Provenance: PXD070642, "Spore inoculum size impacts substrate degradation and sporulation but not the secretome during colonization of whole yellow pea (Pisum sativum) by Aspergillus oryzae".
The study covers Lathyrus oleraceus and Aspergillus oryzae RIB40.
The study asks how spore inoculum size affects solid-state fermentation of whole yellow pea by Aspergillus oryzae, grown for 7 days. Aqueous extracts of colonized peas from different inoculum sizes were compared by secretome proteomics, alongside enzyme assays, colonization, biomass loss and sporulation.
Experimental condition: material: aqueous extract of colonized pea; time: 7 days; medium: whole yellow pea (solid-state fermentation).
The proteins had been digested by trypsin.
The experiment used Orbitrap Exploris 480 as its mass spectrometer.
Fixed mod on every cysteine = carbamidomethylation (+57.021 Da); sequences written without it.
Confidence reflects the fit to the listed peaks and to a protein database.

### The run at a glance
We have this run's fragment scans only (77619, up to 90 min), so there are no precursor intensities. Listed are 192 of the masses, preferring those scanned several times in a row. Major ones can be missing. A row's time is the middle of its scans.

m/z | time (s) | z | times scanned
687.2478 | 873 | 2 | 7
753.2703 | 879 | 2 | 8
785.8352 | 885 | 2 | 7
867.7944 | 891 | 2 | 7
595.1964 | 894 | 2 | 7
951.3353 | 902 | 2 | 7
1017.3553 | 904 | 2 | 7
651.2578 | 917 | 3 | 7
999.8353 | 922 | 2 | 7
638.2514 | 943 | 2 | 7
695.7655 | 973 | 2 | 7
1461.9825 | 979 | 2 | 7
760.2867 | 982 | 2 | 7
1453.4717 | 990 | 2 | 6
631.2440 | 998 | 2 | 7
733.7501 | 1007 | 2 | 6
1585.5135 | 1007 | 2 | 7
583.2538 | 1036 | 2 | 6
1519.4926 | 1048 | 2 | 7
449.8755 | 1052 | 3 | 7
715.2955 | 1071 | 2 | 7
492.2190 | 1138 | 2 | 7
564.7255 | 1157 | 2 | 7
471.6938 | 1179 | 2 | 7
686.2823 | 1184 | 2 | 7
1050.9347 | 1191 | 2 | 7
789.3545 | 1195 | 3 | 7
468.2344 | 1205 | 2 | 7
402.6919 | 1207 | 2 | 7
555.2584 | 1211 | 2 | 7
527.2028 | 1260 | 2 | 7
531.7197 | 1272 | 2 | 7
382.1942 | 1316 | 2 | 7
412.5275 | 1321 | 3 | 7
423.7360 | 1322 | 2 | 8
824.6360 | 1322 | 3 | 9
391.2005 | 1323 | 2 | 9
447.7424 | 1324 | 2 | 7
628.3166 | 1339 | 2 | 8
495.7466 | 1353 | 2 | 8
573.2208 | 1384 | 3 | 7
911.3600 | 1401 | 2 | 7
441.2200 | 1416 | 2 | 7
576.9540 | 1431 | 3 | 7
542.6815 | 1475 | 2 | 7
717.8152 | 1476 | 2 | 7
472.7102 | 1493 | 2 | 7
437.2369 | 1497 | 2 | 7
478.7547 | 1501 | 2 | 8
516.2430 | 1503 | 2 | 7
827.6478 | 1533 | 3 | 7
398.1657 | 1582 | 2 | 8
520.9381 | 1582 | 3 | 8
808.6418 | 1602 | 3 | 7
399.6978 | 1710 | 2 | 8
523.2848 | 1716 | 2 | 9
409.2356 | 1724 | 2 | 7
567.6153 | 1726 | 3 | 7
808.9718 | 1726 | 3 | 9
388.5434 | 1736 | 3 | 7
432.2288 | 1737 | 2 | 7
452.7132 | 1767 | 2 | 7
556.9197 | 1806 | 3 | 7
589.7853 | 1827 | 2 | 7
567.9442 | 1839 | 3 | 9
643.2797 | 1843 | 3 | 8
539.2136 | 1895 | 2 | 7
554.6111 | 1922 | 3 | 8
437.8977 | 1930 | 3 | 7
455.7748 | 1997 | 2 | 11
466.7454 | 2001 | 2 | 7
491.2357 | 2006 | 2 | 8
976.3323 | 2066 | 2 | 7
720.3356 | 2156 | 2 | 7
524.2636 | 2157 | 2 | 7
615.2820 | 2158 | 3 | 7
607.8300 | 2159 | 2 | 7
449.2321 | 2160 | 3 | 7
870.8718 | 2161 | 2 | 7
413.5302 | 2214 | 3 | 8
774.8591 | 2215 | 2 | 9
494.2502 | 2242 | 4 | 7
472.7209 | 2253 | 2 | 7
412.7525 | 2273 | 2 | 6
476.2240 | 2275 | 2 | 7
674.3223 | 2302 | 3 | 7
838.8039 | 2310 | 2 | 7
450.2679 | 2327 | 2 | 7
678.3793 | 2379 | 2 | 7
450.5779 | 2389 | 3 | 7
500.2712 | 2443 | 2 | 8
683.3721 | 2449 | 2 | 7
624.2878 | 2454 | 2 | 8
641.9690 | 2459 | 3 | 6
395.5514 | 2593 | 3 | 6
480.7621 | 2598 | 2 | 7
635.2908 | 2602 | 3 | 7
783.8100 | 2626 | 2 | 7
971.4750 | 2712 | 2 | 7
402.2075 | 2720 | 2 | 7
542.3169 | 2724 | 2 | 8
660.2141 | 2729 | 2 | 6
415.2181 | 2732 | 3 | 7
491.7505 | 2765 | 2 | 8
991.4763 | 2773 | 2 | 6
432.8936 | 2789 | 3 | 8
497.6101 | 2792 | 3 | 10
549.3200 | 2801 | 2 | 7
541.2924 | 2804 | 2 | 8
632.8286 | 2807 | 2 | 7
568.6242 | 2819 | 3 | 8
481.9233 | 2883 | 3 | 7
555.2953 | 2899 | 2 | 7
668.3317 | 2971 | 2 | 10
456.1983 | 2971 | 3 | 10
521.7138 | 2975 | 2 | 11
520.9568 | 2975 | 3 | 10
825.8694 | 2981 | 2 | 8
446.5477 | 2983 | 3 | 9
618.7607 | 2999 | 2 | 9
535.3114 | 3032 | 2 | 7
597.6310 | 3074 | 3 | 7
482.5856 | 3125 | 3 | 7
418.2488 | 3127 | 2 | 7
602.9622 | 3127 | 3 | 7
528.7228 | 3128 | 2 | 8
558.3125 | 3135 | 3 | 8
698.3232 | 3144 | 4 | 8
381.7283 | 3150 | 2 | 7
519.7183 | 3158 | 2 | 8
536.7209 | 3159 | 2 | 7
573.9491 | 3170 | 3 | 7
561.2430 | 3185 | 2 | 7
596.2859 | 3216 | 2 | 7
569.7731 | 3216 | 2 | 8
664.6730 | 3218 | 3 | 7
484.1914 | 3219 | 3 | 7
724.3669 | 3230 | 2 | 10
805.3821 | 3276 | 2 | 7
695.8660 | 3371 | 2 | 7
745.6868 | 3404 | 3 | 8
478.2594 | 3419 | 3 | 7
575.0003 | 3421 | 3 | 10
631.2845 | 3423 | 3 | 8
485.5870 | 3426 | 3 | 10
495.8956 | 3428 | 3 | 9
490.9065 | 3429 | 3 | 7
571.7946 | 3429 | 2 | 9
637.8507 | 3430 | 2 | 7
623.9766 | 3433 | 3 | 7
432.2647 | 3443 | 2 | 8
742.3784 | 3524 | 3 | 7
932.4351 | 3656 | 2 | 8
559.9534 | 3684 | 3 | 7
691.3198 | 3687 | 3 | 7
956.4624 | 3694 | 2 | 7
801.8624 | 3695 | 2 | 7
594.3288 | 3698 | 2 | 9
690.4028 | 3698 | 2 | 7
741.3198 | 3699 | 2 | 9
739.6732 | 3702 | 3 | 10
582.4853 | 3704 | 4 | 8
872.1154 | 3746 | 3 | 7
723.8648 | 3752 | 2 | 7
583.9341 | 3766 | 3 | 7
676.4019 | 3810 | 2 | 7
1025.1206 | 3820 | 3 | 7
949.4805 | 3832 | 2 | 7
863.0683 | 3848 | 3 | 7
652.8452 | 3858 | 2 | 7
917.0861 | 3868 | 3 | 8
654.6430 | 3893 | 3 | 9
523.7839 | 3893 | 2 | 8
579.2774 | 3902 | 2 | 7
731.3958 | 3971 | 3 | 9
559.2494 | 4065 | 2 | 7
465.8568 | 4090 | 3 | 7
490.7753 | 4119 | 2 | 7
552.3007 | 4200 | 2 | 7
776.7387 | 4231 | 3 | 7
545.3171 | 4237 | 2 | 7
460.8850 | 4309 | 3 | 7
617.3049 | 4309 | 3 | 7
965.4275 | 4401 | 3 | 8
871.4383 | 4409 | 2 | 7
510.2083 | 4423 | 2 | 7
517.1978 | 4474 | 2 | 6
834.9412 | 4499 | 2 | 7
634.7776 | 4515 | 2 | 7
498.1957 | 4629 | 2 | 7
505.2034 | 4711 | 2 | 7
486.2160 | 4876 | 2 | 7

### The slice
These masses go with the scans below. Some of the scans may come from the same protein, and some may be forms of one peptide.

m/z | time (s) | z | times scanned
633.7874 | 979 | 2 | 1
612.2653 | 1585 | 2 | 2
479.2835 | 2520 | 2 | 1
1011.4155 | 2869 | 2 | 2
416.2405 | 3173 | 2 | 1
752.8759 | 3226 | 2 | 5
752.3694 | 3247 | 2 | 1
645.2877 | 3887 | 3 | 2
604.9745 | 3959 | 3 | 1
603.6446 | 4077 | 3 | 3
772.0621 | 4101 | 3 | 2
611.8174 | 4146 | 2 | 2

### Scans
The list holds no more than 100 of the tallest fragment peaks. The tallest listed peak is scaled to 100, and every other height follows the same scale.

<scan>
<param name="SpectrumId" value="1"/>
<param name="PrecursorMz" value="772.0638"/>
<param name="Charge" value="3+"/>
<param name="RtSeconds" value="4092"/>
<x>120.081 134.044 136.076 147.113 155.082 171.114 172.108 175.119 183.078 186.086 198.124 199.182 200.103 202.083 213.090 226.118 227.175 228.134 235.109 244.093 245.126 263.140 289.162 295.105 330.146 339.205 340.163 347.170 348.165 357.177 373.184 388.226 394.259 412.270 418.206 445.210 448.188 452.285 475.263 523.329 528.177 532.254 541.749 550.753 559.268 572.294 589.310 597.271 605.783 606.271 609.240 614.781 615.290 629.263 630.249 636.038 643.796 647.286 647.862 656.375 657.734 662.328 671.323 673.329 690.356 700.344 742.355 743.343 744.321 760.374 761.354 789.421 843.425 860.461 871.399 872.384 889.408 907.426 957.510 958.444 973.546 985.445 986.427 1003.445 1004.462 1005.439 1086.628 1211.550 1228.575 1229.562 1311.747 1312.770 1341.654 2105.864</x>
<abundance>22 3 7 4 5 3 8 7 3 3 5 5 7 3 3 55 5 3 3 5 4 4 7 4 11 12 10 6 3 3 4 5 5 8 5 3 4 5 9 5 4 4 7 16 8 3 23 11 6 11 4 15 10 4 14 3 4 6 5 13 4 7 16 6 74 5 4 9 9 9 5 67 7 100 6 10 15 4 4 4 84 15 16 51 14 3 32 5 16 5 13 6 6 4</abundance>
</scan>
Best candidate: QAFANDLENPQLLAVTNSVNR [confident, 99%]
Labelled peaks: imm. F at 120.081; internal AV at 171.114; a2 at 172.108; y1 at 175.119; b2-17 at 183.078; internal AN at 186.086; internal PQ-28 at 198.124; internal LL-28 at 199.182; b2 at 200.103; internal NS at 202.083; internal PQ at 226.118; internal LL at 227.175; internal EN at 244.093; y2 at 289.162; b3-17 at 330.146; internal PQL at 339.205; internal NPQ at 340.163; b3 at 347.170; internal LEN at 357.177; y3 at 388.226; b4 at 418.206; internal PQLL at 452.285; y4 at 475.263; internal PQLLA at 523.329; b5 at 532.254; y5 at 589.310; b6-18 at 629.263; b6-17 at 630.249; b6 at 647.286; y12-17(2+) at 647.862; y12(2+) at 656.375; y6-17 at 673.329; y6 at 690.356; b7-18 at 742.355; b7-17 at 743.343; b7 at 760.374; y7 at 789.421; y8-17 at 843.425; y8 at 860.461; b8-18 at 871.399; b8-17 at 872.384; b8 at 889.408; y9 at 973.546; b9-18 at 985.445; b9-17 at 986.427; b9 at 1003.445; y10 at 1086.628; b11-17 at 1211.550; b11 at 1228.575; y12 at 1311.747; b12 at 1341.654

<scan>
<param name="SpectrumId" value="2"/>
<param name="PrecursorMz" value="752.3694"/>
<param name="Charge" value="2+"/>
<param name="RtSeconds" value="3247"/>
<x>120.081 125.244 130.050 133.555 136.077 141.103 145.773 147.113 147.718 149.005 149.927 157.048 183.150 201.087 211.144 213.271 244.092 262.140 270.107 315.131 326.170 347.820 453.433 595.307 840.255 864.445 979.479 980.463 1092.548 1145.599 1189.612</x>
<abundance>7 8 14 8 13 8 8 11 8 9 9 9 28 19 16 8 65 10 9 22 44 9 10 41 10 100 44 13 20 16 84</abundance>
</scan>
Best candidate: GGEAPLDPSSVEAFK [fairly confident, 90%]
Labelled peaks: imm. F at 120.081; y1 at 147.113; internal PL-28 at 183.150; internal EA at 201.087; internal PL at 211.144; b3 at 244.092; b4 at 315.131; internal PLD at 326.170; y11(2+) at 595.307; y8 at 864.445; y9 at 979.479; y10 at 1092.548; y11 at 1189.612

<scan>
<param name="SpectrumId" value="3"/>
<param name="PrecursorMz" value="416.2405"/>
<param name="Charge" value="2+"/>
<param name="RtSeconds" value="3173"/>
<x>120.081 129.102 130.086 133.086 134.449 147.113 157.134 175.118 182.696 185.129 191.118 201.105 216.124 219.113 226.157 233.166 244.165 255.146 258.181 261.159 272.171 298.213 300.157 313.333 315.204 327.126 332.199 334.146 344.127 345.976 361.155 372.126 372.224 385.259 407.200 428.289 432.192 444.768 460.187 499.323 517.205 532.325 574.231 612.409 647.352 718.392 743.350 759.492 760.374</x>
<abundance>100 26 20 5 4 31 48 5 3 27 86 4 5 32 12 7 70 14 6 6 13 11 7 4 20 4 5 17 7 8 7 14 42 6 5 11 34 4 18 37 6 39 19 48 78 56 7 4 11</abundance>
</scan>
Best candidate: LADFLPR [confident, 99%]
Labelled peaks: imm. F at 120.081; a2 at 157.134; y1 at 175.118; b2 at 185.129; y2-17 at 255.146; y2 at 272.171; b3 at 300.157; y3 at 385.259; y4 at 532.325; y5 at 647.352; y6 at 718.392

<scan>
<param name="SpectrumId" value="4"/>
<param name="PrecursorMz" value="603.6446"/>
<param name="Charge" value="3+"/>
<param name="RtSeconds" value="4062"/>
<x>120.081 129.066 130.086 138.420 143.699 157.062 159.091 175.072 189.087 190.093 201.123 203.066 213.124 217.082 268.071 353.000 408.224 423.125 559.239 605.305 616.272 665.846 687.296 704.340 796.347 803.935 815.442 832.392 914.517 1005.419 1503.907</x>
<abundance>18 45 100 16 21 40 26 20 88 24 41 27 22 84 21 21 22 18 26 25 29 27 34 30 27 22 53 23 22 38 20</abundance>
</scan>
Best candidate: SDLDIDHVVPLSNAWK [fairly confident, 90%]
Labelled peaks: y1-17 at 130.086; imm. W at 159.091; a2 at 175.072; b2 at 203.066; y7(2+) at 408.224; y5 at 605.305; b7 at 796.347; y14(2+) at 803.935; y7 at 815.442; y8 at 914.517

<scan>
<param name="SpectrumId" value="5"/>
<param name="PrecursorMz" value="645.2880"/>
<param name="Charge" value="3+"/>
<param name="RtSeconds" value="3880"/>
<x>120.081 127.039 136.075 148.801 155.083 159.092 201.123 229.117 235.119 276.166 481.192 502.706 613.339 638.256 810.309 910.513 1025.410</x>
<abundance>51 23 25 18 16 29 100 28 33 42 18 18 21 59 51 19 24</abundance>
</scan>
Best candidate: DLFPHWISQGDSCDTR [fairly confident, 90%]
Labelled peaks: imm. F at 120.081; imm. W at 159.092; a2 at 201.123; b2 at 229.117; internal PH at 235.119; y2 at 276.166; y5 at 638.256; y7 at 810.309; y9 at 1025.410

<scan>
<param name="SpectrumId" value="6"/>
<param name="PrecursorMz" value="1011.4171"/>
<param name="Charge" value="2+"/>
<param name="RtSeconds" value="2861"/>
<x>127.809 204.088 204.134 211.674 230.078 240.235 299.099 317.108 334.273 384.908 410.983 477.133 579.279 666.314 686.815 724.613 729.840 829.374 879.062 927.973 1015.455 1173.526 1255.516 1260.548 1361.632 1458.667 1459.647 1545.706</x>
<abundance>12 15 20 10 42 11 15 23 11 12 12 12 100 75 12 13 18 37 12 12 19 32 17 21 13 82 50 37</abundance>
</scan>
Best candidate: NDSCSPTSGTWYSPYDGK [confident, 99%]
Labelled peaks: y2 at 204.134; b2 at 230.078; b3-18 at 299.099; b3 at 317.108; b4 at 477.133; y5 at 579.279; y6 at 666.314; y13(2+) at 729.840; y7 at 829.374; y8 at 1015.455; y10 at 1173.526; y11 at 1260.548; y13 at 1458.667; y14 at 1545.706

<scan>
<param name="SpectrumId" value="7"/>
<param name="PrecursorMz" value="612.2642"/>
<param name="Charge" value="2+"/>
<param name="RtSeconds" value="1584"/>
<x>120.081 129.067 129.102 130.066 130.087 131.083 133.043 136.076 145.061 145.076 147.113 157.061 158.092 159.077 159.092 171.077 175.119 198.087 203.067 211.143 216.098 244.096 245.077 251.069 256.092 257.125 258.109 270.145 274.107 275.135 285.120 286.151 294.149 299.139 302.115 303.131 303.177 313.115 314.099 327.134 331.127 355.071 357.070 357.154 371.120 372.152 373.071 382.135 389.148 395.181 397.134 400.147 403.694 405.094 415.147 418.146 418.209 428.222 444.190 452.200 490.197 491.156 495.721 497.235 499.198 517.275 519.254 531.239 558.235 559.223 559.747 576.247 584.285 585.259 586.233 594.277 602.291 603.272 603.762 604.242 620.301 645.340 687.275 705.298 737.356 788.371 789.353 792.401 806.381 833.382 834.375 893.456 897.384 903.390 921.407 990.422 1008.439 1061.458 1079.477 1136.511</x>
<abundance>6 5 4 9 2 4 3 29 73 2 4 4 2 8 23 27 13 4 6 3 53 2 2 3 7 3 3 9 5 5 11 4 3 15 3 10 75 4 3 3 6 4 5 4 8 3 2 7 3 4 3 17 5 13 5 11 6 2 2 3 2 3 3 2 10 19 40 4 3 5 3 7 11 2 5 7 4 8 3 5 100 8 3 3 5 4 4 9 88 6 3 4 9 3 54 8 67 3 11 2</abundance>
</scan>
Best candidate: SGASDWTTDQR [confident, 99%]
Labelled peaks: internal GA at 129.067; internal AS-28 at 131.083; b2 at 145.061; y1-17 at 158.092; internal AS at 159.077; imm. W at 159.092; y1 at 175.119; b3-18 at 198.087; internal SD at 203.067; b3 at 216.098; internal DQ at 244.096; a4 at 275.135; b4-18 at 285.120; y2-17 at 286.151; internal DW at 302.115; b4 at 303.131; y2 at 303.177; internal GASD at 331.127; internal SDW at 389.148; y6-17(2+) at 395.181; b5-18 at 400.147; y6(2+) at 403.694; y3 at 418.209; y7-18(2+) at 452.200; internal SDWT at 490.197; y8-18(2+) at 495.721; y4 at 519.254; y9-18(2+) at 531.239; y10-18(2+) at 559.747; b6-18 at 586.233; y5-18 at 602.291; precursor-17(2+) at 603.762; b6 at 604.242; y5 at 620.301; b7-18 at 687.275; y6-18 at 788.371; y6-17 at 789.353; y6 at 806.381; y7-18 at 903.390; y7 at 921.407; y8-18 at 990.422; y8 at 1008.439; y9-18 at 1061.458; y9 at 1079.477

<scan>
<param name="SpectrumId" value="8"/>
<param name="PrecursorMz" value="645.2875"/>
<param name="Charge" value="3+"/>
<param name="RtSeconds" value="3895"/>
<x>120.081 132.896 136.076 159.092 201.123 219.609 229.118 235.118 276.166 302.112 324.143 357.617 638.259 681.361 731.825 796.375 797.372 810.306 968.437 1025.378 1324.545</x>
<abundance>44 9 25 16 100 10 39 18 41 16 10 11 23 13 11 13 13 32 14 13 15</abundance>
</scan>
Same precursor as scan 5 and at about the same time. The peaks in common include that scan's b2, y2, y5 and y7.
Best candidate: DLFPHWISQGDSCDTR [fairly confident, 90%]
Labelled peaks: imm. F at 120.081; imm. W at 159.092; a2 at 201.123; b2 at 229.118; internal PH at 235.118; y2 at 276.166; internal HW at 324.143; y5 at 638.259; b6 at 796.375; b6 13C at 797.372; y7 at 810.306; y9 at 1025.378; y11 at 1324.545

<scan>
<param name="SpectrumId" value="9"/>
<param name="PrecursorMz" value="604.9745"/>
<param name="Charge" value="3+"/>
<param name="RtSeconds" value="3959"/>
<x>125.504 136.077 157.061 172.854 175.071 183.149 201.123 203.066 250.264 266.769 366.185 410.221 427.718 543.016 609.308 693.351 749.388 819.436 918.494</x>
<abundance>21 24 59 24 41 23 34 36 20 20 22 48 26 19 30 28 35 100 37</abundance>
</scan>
Best candidate: SDLDIDHVVPLSNAW[Trp->Kynurenin]K [doubtful, 35%]
Labelled peaks: a2 at 175.071; internal LS at 201.123; b2 at 203.066; y7(2+) at 410.221; y13(2+) at 749.388; y7 at 819.436

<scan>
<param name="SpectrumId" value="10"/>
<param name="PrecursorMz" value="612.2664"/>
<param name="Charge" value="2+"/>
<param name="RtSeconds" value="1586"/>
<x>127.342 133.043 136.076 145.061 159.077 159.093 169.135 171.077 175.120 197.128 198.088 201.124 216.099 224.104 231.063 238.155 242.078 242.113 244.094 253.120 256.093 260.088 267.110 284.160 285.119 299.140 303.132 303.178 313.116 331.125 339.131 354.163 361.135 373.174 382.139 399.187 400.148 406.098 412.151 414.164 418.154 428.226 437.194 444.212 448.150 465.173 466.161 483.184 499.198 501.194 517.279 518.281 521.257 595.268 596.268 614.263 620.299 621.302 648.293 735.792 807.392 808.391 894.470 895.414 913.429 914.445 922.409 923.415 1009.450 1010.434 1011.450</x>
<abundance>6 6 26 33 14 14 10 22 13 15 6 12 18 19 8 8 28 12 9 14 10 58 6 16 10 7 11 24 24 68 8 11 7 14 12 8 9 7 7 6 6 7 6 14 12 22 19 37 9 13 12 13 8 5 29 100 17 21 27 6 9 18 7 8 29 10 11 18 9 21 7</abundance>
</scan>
The same precursor as scan 7 and at about the same time. The peaks in common include that scan's b2, b3, b4, y1, y2 and y5.
Best candidate: SGASDWTTDQR [fairly confident, 90%]
Labelled peaks: b2 at 145.061; imm. W at 159.093; y1 at 175.120; b3-18 at 198.088; b3 at 216.099; b4-18 at 285.119; b4 at 303.132; y2 at 303.178; b5-18 at 400.148; b5 at 418.154; y5 at 620.299

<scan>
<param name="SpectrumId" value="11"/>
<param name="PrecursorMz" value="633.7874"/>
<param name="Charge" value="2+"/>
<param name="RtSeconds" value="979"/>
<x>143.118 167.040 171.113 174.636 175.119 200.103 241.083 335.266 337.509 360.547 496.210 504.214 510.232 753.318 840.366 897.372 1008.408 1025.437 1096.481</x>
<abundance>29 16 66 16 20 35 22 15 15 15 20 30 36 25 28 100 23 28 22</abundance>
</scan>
Best candidate: VAAQGSQDGYDR [confident, 99%]
Labelled peaks: a2 at 143.118; b2 at 171.113; y1 at 175.119; internal AQ at 200.103; y9-18(2+) at 504.214; y4 at 510.232; y6 at 753.318; y8 at 897.372; y9-17 at 1008.408; y9 at 1025.437

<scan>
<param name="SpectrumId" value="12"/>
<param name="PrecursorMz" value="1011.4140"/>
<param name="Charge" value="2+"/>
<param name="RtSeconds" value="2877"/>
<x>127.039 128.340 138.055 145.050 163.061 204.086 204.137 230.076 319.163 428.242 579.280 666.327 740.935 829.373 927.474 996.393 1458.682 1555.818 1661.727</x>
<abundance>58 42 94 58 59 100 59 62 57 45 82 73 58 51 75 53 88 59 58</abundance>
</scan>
Same precursor as scan 6 and at about the same time. Shared peaks include scan 6's b2, y2, y5, y7 and y13.
Best candidate: NDSCSPTSGTWYSPYDGK [fairly confident, 90%]
Labelled peaks: y2 at 204.137; b2 at 230.076; y3 at 319.163; y5 at 579.280; y7 at 829.373; y13 at 1458.682

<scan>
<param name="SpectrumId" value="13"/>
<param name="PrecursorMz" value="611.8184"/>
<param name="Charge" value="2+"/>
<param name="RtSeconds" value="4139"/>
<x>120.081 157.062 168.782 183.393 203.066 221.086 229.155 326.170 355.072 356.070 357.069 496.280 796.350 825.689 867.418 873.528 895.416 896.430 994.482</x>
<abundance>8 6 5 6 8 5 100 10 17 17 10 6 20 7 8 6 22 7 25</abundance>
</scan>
Against scan 4, this peptide measures about 586.29 Da lighter. Shared peaks include scan 4's b2 and b7. Moved by the same mass: that scan's y7 to 229.155 (y2 here).
Best candidate: SDLDIDHVVPL [fairly confident, 85%]
Labelled peaks: b2 at 203.066; y2 at 229.155; b7 at 796.350; a8 at 867.418; b8 at 895.416; b9 at 994.482

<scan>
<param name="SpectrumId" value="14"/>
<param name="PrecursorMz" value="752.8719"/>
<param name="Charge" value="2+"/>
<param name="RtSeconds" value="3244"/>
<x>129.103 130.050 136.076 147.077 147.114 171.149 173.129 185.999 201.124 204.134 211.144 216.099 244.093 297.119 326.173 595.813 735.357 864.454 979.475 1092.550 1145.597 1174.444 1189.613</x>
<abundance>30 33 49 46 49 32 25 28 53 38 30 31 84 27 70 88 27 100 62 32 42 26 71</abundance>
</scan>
Best candidate: GGEAPLDPSSVEAFK picked at isotope +1 [fairly confident, 90%]
Labelled peaks: y1-18 at 129.103; y1 at 147.114; internal PL at 211.144; a3 at 216.099; b3 at 244.093; b4-18 at 297.119; internal PLD at 326.173; y8 at 864.454; y9 at 979.475; y10 at 1092.550; y11 at 1189.613

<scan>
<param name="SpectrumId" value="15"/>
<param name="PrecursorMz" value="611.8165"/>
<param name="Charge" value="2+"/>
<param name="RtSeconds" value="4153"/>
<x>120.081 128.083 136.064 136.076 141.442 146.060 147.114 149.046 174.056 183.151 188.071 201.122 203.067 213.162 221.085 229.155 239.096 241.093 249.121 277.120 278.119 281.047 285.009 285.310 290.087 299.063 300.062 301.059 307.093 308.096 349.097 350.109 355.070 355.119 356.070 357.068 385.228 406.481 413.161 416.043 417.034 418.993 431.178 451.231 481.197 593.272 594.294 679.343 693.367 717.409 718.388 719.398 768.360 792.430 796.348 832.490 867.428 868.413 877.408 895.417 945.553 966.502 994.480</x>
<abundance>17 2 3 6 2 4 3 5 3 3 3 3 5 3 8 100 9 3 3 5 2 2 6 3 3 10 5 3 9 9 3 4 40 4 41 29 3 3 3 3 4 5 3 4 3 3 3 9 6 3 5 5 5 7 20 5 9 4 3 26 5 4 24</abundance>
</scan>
The same precursor as scan 13 and at about the same time. The peaks in common include that scan's b2, b7, b8, b9 and y2.
Best candidate: SDLDIDHVVPL [confident, 98%]
Labelled peaks: b2 at 203.067; y2 at 229.155; b4 at 431.178; internal DHVV at 451.231; b7 at 796.348; a8 at 867.428; b8-18 at 877.408; b8 at 895.417; b9 at 994.480

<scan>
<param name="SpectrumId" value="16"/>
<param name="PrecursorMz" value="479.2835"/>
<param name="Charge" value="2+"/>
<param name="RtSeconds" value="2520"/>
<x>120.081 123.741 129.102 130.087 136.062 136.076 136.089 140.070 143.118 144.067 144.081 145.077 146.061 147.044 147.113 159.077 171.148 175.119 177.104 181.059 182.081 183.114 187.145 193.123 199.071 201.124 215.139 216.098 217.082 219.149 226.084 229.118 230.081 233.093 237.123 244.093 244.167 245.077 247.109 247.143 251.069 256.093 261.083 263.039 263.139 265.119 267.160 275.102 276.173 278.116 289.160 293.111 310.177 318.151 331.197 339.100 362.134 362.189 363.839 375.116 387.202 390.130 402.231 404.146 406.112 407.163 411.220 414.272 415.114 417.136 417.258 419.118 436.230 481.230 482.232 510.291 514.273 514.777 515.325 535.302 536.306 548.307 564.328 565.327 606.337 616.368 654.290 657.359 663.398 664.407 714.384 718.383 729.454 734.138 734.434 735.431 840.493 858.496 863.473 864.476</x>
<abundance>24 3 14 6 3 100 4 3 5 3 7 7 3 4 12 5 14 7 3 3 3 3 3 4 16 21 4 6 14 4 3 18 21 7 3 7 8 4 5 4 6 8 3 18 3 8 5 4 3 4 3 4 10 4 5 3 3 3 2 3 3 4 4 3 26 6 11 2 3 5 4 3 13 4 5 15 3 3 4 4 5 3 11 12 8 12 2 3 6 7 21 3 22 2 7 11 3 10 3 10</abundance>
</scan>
Best candidate: VELTIASPK [confident, 99%]
Labelled peaks: y1-18 at 129.102; y1-17 at 130.087; y1 at 147.113; a2 at 201.124; b2 at 229.118; y2 at 244.167; y3 at 331.197; y4 at 402.231; y5 at 515.325; y6 at 616.368; y7 at 729.454; y8-18 at 840.493; y8 at 858.496

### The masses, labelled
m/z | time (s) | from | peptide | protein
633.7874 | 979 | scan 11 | VAAQGSQDGYDR | DNA, SC012 (Q2UC87)
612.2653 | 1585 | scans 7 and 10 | SGASDWTTDQR | DNA, SC012 (Q2UC87)
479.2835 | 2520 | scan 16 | VELTIASPK | DNA, SC012 (Q2UC87)
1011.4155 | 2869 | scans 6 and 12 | NDSCSPTSGTWYSPYDGK | DNA, SC012 (Q2UC87)
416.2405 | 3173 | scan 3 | LADFLPR | DNA, SC012 (Q2UC87)
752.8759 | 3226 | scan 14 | GGEAPLDPSSVEAFK picked at isotope +1 | DNA, SC012 (Q2UC87)
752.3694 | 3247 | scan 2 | GGEAPLDPSSVEAFK | DNA, SC012 (Q2UC87)
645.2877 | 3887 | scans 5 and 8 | DLFPHWISQGDSCDTR | DNA, SC012 (Q2UC87)
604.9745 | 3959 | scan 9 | SDLDIDHVVPLSNAW[Trp->Kynurenin]K (only a guess) | DNA, SC012 (Q2UC87), if the peptide is right
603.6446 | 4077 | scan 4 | SDLDIDHVVPLSNAWK | DNA, SC012 (Q2UC87)
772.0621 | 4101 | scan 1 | QAFANDLENPQLLAVTNSVNR | DNA, SC012 (Q2UC87)
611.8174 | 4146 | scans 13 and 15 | SDLDIDHVVPL | DNA, SC012 (Q2UC87)

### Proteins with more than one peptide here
- Scans 1, 2, 3, 4, 5, 6, 7, 8, 10, 11, 12, 13, 14, 15 and 16: 10 peptides of DNA, SC012 (AO090012000695, Q2UC87). These scans cover residues 40-63, 85-91, 357-384, 398-415 and 421-468 of its 519 residues. Scan 9 may belong here too.